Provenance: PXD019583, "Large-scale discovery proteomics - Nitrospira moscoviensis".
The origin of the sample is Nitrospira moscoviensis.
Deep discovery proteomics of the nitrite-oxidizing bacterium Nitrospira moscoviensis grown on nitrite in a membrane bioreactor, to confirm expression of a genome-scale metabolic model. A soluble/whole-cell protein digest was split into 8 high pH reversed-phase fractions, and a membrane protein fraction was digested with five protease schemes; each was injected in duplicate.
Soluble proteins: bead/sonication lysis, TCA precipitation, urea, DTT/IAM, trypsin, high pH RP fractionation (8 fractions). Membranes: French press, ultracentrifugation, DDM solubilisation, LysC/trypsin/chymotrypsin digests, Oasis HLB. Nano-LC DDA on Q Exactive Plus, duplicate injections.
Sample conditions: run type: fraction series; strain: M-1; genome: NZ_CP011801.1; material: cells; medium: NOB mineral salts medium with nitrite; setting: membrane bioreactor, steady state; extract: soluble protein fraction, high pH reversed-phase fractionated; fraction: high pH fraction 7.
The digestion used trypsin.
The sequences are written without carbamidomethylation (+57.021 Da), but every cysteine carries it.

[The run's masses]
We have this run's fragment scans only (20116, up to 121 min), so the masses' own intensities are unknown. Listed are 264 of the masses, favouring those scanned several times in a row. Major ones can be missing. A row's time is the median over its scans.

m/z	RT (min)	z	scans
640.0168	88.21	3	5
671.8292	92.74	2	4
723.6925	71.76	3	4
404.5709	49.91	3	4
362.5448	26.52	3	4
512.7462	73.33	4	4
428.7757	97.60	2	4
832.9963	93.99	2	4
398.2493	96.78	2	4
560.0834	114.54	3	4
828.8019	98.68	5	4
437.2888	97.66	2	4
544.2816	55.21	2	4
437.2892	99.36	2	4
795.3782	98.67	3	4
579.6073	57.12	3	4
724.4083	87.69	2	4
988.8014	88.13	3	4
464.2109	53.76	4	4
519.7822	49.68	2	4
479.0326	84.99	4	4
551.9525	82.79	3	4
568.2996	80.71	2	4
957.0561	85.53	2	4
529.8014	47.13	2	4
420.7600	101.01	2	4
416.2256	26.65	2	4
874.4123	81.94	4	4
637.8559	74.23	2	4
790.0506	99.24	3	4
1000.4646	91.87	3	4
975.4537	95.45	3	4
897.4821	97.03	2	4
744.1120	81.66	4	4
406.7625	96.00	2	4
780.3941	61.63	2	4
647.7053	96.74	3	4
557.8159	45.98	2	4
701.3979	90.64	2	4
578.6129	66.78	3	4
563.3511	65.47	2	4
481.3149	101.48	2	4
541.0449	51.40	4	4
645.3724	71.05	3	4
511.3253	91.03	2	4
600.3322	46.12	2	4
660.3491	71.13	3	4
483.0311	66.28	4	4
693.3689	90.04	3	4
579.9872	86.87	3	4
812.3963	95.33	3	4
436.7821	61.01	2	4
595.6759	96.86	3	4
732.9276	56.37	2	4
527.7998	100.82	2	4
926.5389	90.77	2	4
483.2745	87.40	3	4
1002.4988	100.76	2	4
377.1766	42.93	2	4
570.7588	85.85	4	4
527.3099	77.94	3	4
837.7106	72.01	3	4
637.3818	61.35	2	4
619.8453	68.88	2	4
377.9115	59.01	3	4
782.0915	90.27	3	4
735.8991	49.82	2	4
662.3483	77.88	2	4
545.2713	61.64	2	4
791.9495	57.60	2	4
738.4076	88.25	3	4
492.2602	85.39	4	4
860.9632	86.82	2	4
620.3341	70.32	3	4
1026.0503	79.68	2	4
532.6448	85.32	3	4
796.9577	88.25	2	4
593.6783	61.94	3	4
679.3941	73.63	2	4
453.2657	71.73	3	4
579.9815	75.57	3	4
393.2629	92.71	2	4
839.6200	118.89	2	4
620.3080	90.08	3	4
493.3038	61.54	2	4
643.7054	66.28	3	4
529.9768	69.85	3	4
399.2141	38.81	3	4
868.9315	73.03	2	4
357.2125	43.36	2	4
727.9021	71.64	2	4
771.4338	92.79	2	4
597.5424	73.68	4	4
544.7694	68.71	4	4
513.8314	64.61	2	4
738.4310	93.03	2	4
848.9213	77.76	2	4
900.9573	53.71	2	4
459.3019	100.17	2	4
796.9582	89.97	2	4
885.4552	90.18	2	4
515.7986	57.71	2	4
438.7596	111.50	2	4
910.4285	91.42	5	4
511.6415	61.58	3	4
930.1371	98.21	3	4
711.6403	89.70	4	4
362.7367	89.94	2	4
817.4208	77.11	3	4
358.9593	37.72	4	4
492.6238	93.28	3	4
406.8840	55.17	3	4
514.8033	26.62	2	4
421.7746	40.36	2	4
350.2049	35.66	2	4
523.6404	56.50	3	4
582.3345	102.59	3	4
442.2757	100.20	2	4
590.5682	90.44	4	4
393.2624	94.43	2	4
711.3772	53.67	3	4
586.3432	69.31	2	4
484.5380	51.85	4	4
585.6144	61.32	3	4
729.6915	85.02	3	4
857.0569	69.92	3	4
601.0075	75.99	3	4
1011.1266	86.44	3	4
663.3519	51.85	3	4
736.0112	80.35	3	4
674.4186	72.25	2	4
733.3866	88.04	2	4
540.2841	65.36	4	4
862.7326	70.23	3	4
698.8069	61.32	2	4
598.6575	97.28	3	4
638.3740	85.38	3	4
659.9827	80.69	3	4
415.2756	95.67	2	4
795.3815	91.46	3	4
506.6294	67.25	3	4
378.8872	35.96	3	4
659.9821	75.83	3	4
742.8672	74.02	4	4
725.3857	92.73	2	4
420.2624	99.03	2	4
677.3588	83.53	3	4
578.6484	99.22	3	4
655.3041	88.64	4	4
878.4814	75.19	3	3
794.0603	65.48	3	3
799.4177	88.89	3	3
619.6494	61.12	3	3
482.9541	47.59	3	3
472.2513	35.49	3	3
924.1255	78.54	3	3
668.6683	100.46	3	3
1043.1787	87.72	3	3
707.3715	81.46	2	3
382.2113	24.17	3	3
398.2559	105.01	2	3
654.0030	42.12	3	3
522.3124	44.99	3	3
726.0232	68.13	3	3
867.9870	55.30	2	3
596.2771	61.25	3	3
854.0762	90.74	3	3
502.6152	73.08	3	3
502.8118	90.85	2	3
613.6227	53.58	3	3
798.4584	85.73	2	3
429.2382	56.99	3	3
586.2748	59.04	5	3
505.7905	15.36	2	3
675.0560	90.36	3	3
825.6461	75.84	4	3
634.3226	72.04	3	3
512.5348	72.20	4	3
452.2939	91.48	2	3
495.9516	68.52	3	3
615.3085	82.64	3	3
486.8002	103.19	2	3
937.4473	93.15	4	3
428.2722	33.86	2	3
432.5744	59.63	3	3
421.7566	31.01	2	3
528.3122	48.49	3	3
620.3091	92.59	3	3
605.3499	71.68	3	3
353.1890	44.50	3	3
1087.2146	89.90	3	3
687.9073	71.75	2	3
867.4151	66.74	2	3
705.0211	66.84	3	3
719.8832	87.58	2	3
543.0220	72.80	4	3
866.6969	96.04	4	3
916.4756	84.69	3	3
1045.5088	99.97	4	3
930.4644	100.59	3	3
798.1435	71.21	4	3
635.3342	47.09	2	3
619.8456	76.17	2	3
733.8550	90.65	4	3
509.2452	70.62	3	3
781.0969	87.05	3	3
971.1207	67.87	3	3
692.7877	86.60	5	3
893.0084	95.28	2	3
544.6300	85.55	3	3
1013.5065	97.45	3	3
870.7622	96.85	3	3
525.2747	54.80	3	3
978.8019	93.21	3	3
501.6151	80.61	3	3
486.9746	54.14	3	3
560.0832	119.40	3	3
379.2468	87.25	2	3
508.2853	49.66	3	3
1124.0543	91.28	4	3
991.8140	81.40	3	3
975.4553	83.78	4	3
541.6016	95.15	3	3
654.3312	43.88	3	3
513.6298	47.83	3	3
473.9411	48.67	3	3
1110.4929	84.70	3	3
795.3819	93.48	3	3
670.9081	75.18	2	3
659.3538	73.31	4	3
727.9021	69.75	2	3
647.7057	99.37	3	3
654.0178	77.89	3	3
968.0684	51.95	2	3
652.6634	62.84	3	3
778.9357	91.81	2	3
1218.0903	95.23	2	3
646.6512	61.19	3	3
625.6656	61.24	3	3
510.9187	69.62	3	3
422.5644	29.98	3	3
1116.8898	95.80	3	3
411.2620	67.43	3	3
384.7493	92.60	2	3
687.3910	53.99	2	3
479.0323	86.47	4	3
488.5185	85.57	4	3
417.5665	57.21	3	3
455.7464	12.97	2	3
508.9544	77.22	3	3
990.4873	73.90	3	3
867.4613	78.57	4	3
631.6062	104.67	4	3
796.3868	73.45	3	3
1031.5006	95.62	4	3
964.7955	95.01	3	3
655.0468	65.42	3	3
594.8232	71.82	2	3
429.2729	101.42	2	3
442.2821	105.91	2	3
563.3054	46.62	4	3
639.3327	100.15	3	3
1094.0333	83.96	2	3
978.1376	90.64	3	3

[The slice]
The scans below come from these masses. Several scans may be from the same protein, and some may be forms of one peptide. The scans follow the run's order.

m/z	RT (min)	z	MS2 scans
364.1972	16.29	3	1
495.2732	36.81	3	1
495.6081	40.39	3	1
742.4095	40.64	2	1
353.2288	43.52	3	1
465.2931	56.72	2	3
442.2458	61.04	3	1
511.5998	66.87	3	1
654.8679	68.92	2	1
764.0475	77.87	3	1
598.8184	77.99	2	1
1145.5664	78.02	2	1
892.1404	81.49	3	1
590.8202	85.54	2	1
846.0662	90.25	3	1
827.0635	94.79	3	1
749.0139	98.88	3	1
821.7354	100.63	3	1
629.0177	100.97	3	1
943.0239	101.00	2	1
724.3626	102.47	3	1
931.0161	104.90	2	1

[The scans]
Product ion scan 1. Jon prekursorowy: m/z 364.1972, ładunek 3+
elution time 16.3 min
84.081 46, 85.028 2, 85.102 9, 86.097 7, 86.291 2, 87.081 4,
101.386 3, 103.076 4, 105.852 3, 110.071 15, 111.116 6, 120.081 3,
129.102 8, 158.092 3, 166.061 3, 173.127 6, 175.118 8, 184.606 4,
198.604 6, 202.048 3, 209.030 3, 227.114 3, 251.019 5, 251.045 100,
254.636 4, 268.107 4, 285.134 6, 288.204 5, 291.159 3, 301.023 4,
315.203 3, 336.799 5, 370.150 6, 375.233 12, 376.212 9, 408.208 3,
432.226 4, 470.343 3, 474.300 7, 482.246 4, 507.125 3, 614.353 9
What each peak is: 175.118 (y1) | 288.204 (y2) | 375.233 (y3) | 474.300 (y4) | 408.208 (y7++) | 158.092 (y1-NH3) | 614.353 (y6-CH4SO) | 376.212 (y7-CH4SO++) | 198.604 (b3-NH3++) | 227.114 (b4-NH3++) | 84.081 (imm(K-NH3)) | 86.097 (imm(L/I)) | 110.071 (imm(H)) | 120.081 (imm(F))
Likeliest peptide: KFHGM[Oxidation]VSLR - firm, 99%

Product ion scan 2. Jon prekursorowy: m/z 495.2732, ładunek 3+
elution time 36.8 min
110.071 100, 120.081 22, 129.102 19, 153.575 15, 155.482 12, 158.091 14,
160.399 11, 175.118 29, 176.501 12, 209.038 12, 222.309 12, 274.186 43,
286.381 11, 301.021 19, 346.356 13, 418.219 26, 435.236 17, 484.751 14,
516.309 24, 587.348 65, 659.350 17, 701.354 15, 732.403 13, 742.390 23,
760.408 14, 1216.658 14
What each peak is: 175.118 (y1) | 274.186 (y2) | 516.309 (y4) | 587.348 (y5) | 418.219 (b3) | 659.350 (b5) | 760.408 (b6) | 484.751 (b8++) | 158.091 (y1-NH3) | 742.390 (b6-H2O) | 110.071 (imm(H)) | 120.081 (imm(F))
Likeliest peptide: RNFIQTHALEVR - firm, 99%

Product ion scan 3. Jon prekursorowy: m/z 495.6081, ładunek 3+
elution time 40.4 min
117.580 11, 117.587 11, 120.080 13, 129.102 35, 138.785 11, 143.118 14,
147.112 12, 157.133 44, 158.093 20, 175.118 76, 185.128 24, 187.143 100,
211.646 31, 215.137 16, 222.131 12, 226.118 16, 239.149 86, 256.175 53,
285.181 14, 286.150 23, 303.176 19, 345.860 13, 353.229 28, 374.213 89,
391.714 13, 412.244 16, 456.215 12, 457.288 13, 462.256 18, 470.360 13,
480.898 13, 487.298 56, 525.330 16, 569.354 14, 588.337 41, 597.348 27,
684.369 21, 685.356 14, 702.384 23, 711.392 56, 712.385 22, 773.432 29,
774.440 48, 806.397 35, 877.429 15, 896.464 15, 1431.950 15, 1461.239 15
What each peak is: 175.118 (y1) | 303.176 (y2) | 374.213 (y3) | 487.298 (y4) | 588.337 (y5) | 702.384 (y6) | 773.432 (y7) | 256.175 (b2) | 353.229 (b3) | 597.348 (b5) | 711.392 (b6) | 391.714 (b7++) | 896.464 (b8) | 158.093 (y1-NH3) | 286.150 (y2-NH3) | 684.369 (y6-H2O) | 685.356 (y6-NH3) | 239.149 (b2-NH3) | 120.080 (b2-NH3++) | 569.354 (a5) | 157.133 (int LA-CO) | 185.128 (int LA) | 187.143 (int TL-CO) | 215.137 (int TL) | 774.440 (y7 iso1)
Likeliest peptide: VRPPFNANTLAQR isolated at M+1 - firm, 99%

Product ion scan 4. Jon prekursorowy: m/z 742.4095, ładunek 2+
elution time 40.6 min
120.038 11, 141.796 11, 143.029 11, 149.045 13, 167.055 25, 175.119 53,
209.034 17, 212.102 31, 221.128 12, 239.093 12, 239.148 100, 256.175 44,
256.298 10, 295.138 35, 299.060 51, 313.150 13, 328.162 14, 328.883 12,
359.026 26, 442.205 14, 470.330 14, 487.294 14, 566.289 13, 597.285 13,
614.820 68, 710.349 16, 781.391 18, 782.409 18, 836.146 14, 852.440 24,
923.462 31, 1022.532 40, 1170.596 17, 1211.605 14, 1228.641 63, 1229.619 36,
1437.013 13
What each peak is: 175.119 (y1) | 487.294 (y4) | 566.289 (y10++) | 1228.641 (y11) | 614.820 (y11++) | 256.175 (b2) | 782.409 (b7) | 1211.605 (y11-NH3) | 239.148 (b2-NH3)
Likeliest peptide: VRPPFNANTLAQR - good, 90%

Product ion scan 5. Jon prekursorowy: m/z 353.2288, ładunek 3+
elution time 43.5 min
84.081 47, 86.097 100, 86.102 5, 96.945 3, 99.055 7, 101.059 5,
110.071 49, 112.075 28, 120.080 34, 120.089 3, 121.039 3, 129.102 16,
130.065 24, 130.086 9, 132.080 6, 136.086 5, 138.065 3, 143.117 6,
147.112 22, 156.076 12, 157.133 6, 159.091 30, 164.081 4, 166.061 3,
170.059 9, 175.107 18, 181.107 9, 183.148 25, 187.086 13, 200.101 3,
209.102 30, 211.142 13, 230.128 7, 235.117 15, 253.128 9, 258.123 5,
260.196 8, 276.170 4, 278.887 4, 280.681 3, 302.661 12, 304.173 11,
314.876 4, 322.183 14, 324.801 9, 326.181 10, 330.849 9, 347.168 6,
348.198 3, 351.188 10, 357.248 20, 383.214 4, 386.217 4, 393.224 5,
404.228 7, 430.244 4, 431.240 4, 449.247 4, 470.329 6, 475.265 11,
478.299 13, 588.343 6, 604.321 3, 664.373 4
What each peak is: 147.112 (y1) | 260.196 (y2) | 357.248 (y3) | 470.329 (y4) | 276.170 (b2) | 404.228 (b3) | 475.265 (b4) | 588.343 (b5) | 129.102 (y1-H2O) | 130.086 (y1-NH3) | 386.217 (b3-H2O) | 347.168 (int FQA) | 84.081 (imm(K-NH3)) | 86.097 (imm(L/I)) | 120.080 (imm(F))
Likeliest peptide: KFQAILPLK - firm, 99%

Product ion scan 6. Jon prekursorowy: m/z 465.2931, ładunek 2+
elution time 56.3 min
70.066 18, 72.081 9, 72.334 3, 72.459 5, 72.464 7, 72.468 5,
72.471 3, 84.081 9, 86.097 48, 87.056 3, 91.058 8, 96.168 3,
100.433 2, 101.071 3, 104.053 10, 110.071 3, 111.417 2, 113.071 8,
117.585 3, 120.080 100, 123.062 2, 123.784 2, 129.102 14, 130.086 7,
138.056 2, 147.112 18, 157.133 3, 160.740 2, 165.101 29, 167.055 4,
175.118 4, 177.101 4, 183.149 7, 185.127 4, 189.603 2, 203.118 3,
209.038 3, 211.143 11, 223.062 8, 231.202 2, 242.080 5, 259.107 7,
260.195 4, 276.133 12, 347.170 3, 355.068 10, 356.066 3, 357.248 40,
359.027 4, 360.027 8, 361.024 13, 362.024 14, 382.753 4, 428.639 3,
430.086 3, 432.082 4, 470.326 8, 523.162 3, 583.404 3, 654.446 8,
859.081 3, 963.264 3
Relative to scan 5, this peptide measures about 128.09 Da lighter. Shared peaks include that scan's y1, y2, y3 and y4. Moved by the same mass: scan 5's b3 to 276.133 (b2 here), b4 to 347.170 (b3 here).
What each peak is: 147.112 (y1) | 260.195 (y2) | 357.248 (y3) | 470.326 (y4) | 654.446 (y6) | 276.133 (b2) | 347.170 (b3) | 129.102 (y1-H2O) | 130.086 (y1-NH3) | 259.107 (b2-NH3) | 157.133 (int AI-CO) | 183.149 (int LP-CO) | 185.127 (int AI) | 211.143 (int LP) | 70.066 (imm(P)) | 84.081 (imm(K-NH3)) | 86.097 (imm(L/I)) | 101.071 (imm(Q)) | 120.080 (imm(F))
Likeliest peptide: FQAILPLK - firm, 99%

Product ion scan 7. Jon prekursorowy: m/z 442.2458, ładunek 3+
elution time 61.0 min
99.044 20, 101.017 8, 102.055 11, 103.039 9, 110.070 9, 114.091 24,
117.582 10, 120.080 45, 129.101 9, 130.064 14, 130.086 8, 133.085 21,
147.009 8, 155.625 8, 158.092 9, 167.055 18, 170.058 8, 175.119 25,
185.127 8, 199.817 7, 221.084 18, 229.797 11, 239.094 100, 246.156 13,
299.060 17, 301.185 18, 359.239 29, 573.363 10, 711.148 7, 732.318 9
What each peak is: 175.119 (y1) | 246.156 (y2) | 359.239 (y3) | 573.363 (y5) | 158.092 (y1-NH3) | 102.055 (imm(E)) | 120.080 (imm(F))
Likeliest peptide: KM[Oxidation]ISFETLLAR - good, 90%

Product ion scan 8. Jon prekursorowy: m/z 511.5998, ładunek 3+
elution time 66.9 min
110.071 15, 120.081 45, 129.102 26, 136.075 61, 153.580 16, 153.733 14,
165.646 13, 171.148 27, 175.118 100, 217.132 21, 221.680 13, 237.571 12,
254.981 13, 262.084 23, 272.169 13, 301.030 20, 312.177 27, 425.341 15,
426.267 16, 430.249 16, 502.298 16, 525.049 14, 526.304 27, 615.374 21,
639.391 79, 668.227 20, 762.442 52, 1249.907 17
What each peak is: 175.118 (y1) | 312.177 (y2) | 526.304 (y4) | 639.391 (y5) | 262.084 (b2) | 668.227 (b5) | 110.071 (imm(H)) | 136.075 (imm(Y))
Likeliest peptide: M[Oxidation]NYQDLILTLHR - firm, 99%

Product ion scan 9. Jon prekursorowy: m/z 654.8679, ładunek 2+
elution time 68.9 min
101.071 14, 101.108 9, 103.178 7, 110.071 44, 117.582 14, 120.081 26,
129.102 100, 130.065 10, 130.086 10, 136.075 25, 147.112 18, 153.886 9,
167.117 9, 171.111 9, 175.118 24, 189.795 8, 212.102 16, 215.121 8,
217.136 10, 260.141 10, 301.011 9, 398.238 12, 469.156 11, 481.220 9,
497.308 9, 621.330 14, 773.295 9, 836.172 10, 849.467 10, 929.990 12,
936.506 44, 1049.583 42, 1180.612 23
What each peak is: 175.118 (y1) | 849.467 (y7) | 936.506 (y8) | 1049.583 (y9) | 1180.612 (y10) | 260.141 (b2) | 101.108 (a1) | 120.081 (imm(F))
Likeliest peptide: KMISFETLLAR - good, 90%

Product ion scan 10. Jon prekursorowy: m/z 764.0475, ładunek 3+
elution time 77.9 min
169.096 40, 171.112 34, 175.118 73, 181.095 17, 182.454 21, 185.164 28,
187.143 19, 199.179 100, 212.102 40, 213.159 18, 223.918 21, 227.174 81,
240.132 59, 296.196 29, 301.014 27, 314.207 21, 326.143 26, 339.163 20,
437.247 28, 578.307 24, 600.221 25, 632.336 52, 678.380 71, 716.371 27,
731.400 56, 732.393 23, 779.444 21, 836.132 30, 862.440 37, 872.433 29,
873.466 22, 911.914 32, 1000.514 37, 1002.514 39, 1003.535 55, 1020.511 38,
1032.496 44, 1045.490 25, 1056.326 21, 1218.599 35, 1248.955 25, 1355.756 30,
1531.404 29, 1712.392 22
What each peak is: 175.118 (y1) | 632.336 (y6) | 731.400 (y7) | 862.440 (y8) | 1020.511 (y10) | 1218.599 (y12) | 227.174 (b2) | 199.179 (a2) | 326.143 (int NPN)
Likeliest peptide: LLFVCNPNNPTGTMVSAEAVR - good, 90%

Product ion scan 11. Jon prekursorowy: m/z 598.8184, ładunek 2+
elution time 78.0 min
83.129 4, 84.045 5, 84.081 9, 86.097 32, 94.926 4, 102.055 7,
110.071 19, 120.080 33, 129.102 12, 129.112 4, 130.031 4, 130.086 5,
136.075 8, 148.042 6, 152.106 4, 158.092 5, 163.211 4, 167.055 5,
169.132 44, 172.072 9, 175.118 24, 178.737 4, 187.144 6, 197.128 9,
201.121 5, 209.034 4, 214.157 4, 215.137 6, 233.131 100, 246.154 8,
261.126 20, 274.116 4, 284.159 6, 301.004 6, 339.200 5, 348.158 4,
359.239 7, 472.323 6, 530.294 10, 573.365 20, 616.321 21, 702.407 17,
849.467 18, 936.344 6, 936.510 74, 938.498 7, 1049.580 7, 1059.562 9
Compared with scan 7, the neutral mass is about 128.09 Da lighter. The peaks in common include that scan's y1, y2, y3 and y5.
What each peak is: 175.118 (y1) | 246.154 (y2) | 359.239 (y3) | 472.323 (y4) | 573.365 (y5) | 702.407 (y6) | 849.467 (y7) | 936.510 (y8) | 1049.580 (y9) | 261.126 (b2) | 348.158 (b3) | 158.092 (y1-NH3) | 197.128 (b2-CH4SO) | 284.159 (b3-CH4SO) | 233.131 (a2) | 187.144 (int TL-CO) | 201.121 (int IS) | 215.137 (int TL) | 84.045 (imm(E-H2O)) | 86.097 (imm(L/I)) | 102.055 (imm(E)) | 120.080 (imm(F)) | 129.112 (imm(R))
Likeliest peptide: M[Oxidation]ISFETLLAR - firm, 99%

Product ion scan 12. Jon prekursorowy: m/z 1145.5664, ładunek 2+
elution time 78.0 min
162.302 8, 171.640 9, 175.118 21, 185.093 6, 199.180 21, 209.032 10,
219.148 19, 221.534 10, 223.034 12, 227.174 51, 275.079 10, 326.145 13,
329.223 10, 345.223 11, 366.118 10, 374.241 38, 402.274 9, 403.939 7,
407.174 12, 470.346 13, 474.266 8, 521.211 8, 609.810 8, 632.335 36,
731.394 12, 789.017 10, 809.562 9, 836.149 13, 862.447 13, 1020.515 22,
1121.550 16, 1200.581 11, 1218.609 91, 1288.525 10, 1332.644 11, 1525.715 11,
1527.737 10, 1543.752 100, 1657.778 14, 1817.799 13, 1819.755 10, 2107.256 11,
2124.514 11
Same neutral mass as scan 10, in a different charge state and at about the same time. Recurring here: scan 10's b2, y1, y6, y7, y8, y10 and y12.
What each peak is: 175.118 (y1) | 345.223 (y3) | 474.266 (y4) | 632.335 (y6) | 731.394 (y7) | 862.447 (y8) | 1020.515 (y10) | 1121.550 (y11) | 1218.609 (y12) | 609.810 (y12++) | 1332.644 (y13) | 1543.752 (y15) | 1657.778 (y16) | 1817.799 (y17) | 227.174 (b2) | 374.241 (b3) | 1200.581 (y12-H2O) | 1525.715 (y15-H2O) | 199.180 (a2) | 275.079 (int CN) | 326.145 (int NPN) | 407.174 (int FVC) | 521.211 (int FVCN)
Likeliest peptide: LLFVCNPNNPTGTMVSAEAVR - firm, 99%

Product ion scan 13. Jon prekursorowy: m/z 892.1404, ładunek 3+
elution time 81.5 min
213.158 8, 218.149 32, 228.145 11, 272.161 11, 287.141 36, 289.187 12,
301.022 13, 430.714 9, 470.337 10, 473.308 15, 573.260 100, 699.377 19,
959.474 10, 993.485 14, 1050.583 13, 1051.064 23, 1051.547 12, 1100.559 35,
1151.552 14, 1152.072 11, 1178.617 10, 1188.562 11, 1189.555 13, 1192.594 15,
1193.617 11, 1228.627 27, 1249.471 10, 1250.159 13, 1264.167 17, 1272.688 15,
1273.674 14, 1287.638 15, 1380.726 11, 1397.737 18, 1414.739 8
What each peak is: no ion series assigned
Likeliest peptide: none found

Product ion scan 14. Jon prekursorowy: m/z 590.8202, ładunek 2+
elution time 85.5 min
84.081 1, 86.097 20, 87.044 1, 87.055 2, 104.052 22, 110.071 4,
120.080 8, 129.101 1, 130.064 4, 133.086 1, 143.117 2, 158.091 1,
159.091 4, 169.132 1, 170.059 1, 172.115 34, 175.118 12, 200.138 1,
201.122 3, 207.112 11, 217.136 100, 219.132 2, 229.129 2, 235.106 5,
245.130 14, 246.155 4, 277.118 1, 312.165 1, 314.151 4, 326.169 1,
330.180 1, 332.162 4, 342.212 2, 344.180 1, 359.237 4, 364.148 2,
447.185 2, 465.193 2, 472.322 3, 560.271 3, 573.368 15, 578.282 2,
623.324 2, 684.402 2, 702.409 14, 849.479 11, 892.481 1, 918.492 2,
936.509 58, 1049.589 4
Against scan 11, the neutral mass is about 16.00 Da lighter. Shared peaks include scan 11's y2, y3, y4, y5, y6, y7, y8 and y9. Shifted by that mass: that scan's b2 to 245.130, b3 to 332.162.
What each peak is: 175.118 (y1) | 246.155 (y2) | 359.237 (y3) | 472.322 (y4) | 573.368 (y5) | 702.409 (y6) | 849.479 (y7) | 936.509 (y8) | 1049.589 (y9) | 245.130 (b2) | 332.162 (b3) | 158.091 (y1-NH3) | 229.129 (y2-NH3) | 342.212 (y3-NH3) | 684.402 (y6-H2O) | 918.492 (y8-H2O) | 314.151 (b3-H2O) | 217.136 (a2) | 201.122 (int IS) | 207.112 (int SF-CO) | 235.106 (int SF) | 277.118 (int FE) | 326.169 (int ETL-H2O) | 344.180 (int ETL) | 364.148 (int SFE) | 465.193 (int SFET) | 86.097 (imm(L/I)) | 104.052 (imm(M)) | 120.080 (imm(F))
Likeliest peptide: MISFETLLAR - firm, 99%

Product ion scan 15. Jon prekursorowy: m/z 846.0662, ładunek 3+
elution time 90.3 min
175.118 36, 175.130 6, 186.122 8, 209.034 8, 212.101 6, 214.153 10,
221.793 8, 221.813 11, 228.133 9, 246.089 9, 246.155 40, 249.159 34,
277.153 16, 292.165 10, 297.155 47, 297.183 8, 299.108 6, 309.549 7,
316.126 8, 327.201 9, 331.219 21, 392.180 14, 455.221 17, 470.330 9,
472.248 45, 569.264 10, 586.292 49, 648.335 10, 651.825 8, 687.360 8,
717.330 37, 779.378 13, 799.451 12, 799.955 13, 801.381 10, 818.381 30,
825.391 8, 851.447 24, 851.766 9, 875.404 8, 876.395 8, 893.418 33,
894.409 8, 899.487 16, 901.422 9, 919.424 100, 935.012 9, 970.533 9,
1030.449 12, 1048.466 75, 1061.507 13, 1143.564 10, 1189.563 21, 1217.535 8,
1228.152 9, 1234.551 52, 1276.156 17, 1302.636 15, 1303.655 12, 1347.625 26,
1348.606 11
What each peak is: 175.118 (y1) | 246.155 (y2) | 472.248 (y4) | 586.292 (y5) | 717.330 (y6) | 818.381 (y7) | 919.424 (y8) | 1048.466 (y9) | 1234.551 (y10) | 1347.625 (y11) | 292.165 (b2) | 648.335 (b6) | 779.378 (b7) | 893.418 (b8) | 1061.507 (b10) | 1189.563 (b11) | 1302.636 (b12) | 651.825 (b12++) | 455.221 (y4-NH3) | 569.264 (y5-NH3) | 901.422 (y8-H2O) | 1030.449 (y9-H2O) | 1217.535 (y10-NH3) | 875.404 (b8-H2O) | 876.395 (b8-NH3) | 186.122 (int KG) | 212.101 (int NP) | 228.133 (int GLG) | 246.089 (int MN) | 297.155 (int PAQ) | 316.126 (int WE)
Likeliest peptide: YKGLGEMNPAQLWETTMNPEAR - firm, 99%

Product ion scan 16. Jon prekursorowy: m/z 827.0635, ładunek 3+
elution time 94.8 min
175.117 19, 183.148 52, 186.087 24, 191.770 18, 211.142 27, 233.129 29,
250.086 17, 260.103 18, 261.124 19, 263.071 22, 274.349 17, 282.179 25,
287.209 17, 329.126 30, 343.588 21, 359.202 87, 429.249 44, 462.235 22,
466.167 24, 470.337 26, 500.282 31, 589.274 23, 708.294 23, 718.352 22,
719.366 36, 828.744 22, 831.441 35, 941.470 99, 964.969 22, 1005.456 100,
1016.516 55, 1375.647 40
What each peak is: 175.117 (y1) | 359.202 (y3) | 708.294 (y6) | 1005.456 (y9) | 718.352 (b6) | 831.441 (b7) | 1016.516 (b9) | 1375.647 (b12) | 941.470 (y9-CH4SO)
Likeliest peptide: GRFEDLLGQMVEVPSISM[Oxidation]DPSR - good, 90%

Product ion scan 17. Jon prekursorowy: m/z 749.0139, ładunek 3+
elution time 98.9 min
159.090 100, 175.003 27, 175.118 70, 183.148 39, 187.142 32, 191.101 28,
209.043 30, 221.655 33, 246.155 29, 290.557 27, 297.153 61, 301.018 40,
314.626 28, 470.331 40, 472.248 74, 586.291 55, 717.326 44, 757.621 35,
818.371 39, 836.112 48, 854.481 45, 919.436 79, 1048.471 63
Compared with scan 15, this peptide measures about 291.16 Da lighter. Recurring here: scan 15's y1, y2, y4, y5, y6, y7, y8 and y9.
What each peak is: 175.118 (y1) | 246.155 (y2) | 472.248 (y4) | 586.291 (y5) | 717.326 (y6) | 818.371 (y7) | 919.436 (y8) | 1048.471 (y9) | 297.153 (int PAQ) | 159.090 (imm(W))
Likeliest peptide: GLGEMNPAQLWETTMNPEAR - good, 90%

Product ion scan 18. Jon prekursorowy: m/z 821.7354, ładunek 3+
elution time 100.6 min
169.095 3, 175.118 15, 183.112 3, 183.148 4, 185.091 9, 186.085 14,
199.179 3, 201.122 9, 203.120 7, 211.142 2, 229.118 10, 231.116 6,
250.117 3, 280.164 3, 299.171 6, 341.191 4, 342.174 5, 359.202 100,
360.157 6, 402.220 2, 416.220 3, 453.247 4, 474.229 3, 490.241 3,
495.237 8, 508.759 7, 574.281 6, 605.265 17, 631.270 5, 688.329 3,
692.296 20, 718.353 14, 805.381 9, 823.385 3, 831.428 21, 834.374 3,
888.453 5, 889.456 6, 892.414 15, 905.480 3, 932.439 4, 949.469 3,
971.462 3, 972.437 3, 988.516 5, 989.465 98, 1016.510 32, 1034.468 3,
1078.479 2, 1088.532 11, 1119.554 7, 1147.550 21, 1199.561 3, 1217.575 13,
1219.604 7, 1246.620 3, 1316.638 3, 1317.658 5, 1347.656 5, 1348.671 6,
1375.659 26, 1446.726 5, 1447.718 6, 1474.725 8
Relative to scan 16, the neutral mass is about 15.98 Da lighter. The peaks in common include that scan's b6, b7, b9, b12, y1 and y3. Shifted by that mass: that scan's y6 to 692.296, y9 to 989.465.
What each peak is: 175.118 (y1) | 359.202 (y3) | 474.229 (y4) | 692.296 (y6) | 805.381 (y7) | 892.414 (y8) | 989.465 (y9) | 495.237 (y9++) | 1088.532 (y10) | 1217.575 (y11) | 1316.638 (y12) | 490.241 (b4) | 605.265 (b5) | 718.353 (b6) | 831.428 (b7) | 416.220 (b7++) | 888.453 (b8) | 1016.510 (b9) | 508.759 (b9++) | 1147.550 (b10) | 574.281 (b10++) | 1246.620 (b11) | 1375.659 (b12) | 688.329 (b12++) | 1474.725 (b13) | 341.191 (y3-H2O) | 342.174 (y3-NH3) | 971.462 (y9-H2O) | 972.437 (y9-NH3) | 1199.561 (y11-H2O) | 988.516 (a9) | 1119.554 (a10) | 1347.656 (a12) | 1446.726 (a13) | 183.112 (int SI-H2O) | 185.091 (int PS) | 186.085 (int GQ) | 201.122 (int SI) | 203.120 (int MV-CO) | 229.118 (int DL) | 231.116 (int MV) | 299.171 (int LGQ) | 360.157 (int MVE) | 631.270 (int PSISMD) | 1348.671 (a12 iso1) | 1447.718 (a13 iso1)
Likeliest peptide: GRFEDLLGQMVEVPSISMDPSR - firm, 99%

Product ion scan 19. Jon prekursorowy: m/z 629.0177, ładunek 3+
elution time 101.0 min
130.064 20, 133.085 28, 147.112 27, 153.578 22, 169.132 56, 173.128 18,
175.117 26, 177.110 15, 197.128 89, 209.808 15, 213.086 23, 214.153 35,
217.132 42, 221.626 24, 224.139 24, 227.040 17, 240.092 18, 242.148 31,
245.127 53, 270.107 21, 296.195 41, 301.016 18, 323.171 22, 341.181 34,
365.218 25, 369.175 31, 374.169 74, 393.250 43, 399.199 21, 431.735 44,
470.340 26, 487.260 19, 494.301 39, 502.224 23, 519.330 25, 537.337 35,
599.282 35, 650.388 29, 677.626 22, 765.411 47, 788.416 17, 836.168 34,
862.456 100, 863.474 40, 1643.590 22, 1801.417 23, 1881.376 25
What each peak is: 147.112 (y1) | 393.250 (y3) | 197.128 (y3++) | 494.301 (y4) | 650.388 (y6) | 765.411 (y7) | 862.456 (y8) | 431.735 (y8++) | 242.148 (b2) | 537.337 (b5) | 224.139 (b2-H2O) | 519.330 (b5-H2O) | 214.153 (a2) | 270.107 (int PDG) | 296.195 (int PVV) | 369.175 (int PDGV) | 374.169 (int PFE)
Likeliest peptide: QLPVVPFEIPDGVTFVK - firm, 99%

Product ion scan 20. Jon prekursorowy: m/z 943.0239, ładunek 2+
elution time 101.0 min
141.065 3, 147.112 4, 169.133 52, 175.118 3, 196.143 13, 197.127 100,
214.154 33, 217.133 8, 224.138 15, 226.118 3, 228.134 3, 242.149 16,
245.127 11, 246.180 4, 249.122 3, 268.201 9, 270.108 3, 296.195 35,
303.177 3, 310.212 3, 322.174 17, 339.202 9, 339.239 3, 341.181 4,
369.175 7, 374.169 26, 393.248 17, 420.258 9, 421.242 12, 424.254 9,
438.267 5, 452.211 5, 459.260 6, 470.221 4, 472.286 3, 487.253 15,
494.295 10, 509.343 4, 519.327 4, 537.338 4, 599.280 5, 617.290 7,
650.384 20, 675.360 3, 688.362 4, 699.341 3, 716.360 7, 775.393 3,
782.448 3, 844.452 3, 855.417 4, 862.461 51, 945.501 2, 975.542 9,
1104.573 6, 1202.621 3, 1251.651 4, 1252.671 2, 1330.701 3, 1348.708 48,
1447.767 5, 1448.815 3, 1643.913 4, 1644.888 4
The same neutral mass as scan 19, at another charge and at about the same time. The peaks in common include scan 19's b2, b5, y1, y3, y4, y6 and y8.
What each peak is: 147.112 (y1) | 246.180 (y2) | 393.248 (y3) | 494.295 (y4) | 650.384 (y6) | 862.461 (y8) | 975.542 (y9) | 1104.573 (y10) | 1251.651 (y11) | 1348.708 (y12) | 1447.767 (y13) | 1643.913 (y15) | 242.149 (b2) | 339.202 (b3) | 438.267 (b4) | 537.338 (b5) | 844.452 (y8-H2O) | 1330.701 (y12-H2O) | 224.138 (b2-H2O) | 322.174 (b3-NH3) | 420.258 (b4-H2O) | 421.242 (b4-NH3) | 519.327 (b5-H2O) | 214.154 (a2) | 509.343 (a5) | 169.133 (int PV-CO) | 197.127 (int PV) | 217.133 (int PF-CO) | 245.127 (int PF) | 249.122 (int TF) | 270.108 (int PDG) | 296.195 (int PVV) | 310.212 (int LPV) | 369.175 (int PDGV) | 374.169 (int PFE) | 470.221 (int PDGVT) | 487.253 (int PFEI) | 617.290 (int PDGVTF)
Likeliest peptide: QLPVVPFEIPDGVTFVK - firm, 99%

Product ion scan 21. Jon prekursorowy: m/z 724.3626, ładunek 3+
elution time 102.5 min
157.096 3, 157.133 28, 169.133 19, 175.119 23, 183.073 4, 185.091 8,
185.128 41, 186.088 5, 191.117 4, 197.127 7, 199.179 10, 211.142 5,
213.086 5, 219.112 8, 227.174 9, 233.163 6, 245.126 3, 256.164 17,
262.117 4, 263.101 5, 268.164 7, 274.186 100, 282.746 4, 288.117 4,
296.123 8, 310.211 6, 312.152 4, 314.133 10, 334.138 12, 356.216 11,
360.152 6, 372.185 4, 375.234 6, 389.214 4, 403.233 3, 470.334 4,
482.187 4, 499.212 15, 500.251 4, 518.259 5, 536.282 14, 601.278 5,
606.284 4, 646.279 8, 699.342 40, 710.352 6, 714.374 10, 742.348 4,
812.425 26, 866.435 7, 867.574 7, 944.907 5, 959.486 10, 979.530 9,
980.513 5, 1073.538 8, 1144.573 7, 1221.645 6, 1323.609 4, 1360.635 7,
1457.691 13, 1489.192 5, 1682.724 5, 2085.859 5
What each peak is: 175.119 (y1) | 274.186 (y2) | 389.214 (y3) | 536.282 (y4) | 699.342 (y5) | 812.425 (y6) | 959.486 (y7) | 1073.538 (y8) | 1144.573 (y9) | 1360.635 (y11) | 1457.691 (y12) | 185.128 (b2) | 256.164 (b3) | 403.233 (b4) | 518.259 (b5) | 714.374 (b7) | 372.185 (y3-NH3) | 500.251 (b5-H2O) | 157.133 (a2) | 375.234 (a4) | 157.096 (int PS-CO) | 169.133 (int PV-CO) | 185.091 (int PS) | 186.088 (int AN) | 191.117 (int AF-CO) | 197.127 (int PV) | 213.086 (int DP) | 219.112 (int AF) | 262.117 (int NF) | 263.101 (int FD) | 288.117 (int SEA) | 296.123 (int PSE-H2O) | 312.152 (int DPV) | 314.133 (int PSE) | 334.138 (int AFD) | 360.152 (int FDP) | 499.212 (int PSEAN) | 646.279 (int PSEANF)
Likeliest peptide: ALAFDPVPSEANFLYFDVR - firm, 99%

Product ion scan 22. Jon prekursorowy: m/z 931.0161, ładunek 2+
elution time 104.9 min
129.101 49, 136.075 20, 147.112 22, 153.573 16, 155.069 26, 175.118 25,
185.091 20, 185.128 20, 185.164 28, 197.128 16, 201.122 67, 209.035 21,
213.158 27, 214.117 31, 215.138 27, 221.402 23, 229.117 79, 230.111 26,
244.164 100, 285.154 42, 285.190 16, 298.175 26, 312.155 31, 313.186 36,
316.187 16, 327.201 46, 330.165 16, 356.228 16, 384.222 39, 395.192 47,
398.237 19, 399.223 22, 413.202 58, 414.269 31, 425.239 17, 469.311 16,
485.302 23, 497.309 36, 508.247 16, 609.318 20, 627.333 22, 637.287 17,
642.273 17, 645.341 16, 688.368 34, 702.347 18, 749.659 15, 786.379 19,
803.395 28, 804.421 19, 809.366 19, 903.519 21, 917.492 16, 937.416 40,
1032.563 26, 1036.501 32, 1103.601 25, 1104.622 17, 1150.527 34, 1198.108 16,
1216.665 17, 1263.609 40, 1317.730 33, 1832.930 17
What each peak is: 147.112 (y1) | 244.164 (y2) | 414.269 (y4) | 485.302 (y5) | 903.519 (y9) | 1032.563 (y10) | 1103.601 (y11) | 1317.730 (y13) | 229.117 (b2) | 330.165 (b3) | 645.341 (b6) | 129.101 (y1-H2O) | 312.155 (b3-H2O) | 413.202 (b4-H2O) | 627.333 (b6-H2O) | 201.122 (a2) | 298.175 (int ITT-H2O) | 316.187 (int ITT)
Likeliest peptide: DITTLTLAESAFLAGLPK - firm, 99%

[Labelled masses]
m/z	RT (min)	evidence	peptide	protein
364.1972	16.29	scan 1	KFHGM[Oxidation]VSLR	mrcA
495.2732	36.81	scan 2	RNFIQTHALEVR	gyrB
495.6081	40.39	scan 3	VRPPFNANTLAQR isolated at M+1	hisC
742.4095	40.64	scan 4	VRPPFNANTLAQR	hisC
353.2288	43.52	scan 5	KFQAILPLK	gyrB
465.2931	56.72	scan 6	FQAILPLK	gyrB
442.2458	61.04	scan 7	KM[Oxidation]ISFETLLAR	gyrB
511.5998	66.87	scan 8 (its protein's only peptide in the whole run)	M[Oxidation]NYQDLILTLHR	glyQ (rests on one peptide)
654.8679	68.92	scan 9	KMISFETLLAR	gyrB
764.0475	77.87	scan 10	LLFVCNPNNPTGTMVSAEAVR	hisC
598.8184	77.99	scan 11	M[Oxidation]ISFETLLAR	gyrB
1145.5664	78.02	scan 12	LLFVCNPNNPTGTMVSAEAVR	hisC
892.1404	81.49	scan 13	no label	-
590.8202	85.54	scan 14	MISFETLLAR	gyrB
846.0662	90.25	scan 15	YKGLGEMNPAQLWETTMNPEAR	gyrB
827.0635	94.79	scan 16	GRFEDLLGQMVEVPSISM[Oxidation]DPSR	Putative Peptidase M20 (A0A0K2GJ51)
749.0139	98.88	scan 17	GLGEMNPAQLWETTMNPEAR	gyrB
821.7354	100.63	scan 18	GRFEDLLGQMVEVPSISMDPSR	Putative Peptidase M20 (A0A0K2GJ51)
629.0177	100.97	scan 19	QLPVVPFEIPDGVTFVK	mrcA
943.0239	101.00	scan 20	QLPVVPFEIPDGVTFVK	mrcA
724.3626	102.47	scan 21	ALAFDPVPSEANFLYFDVR	hisC
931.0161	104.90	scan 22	DITTLTLAESAFLAGLPK	mrcA

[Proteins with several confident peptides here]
- Scans 1, 19, 20 and 22: 3 peptides of Penicillin-binding protein 1A (mrcA, A0A0K2GID9). These scans cover residues 205-222, 530-538 and 724-740 of its 800 residues.
- Scans 2, 5, 6, 7, 9, 11, 14, 15 and 17: 7 peptides of DNA gyrase subunit B (gyrB, A0A0K2G792). These scans cover residues 447-455, 604-614, 757-778 and 807-818 of its 822 residues.
- Scans 3, 4, 10, 12 and 21: 3 peptides of Histidinol-phosphate aminotransferase (hisC, A0A0K2G736). These scans cover residues 156-176, 249-261 and 293-311 of its 358 residues.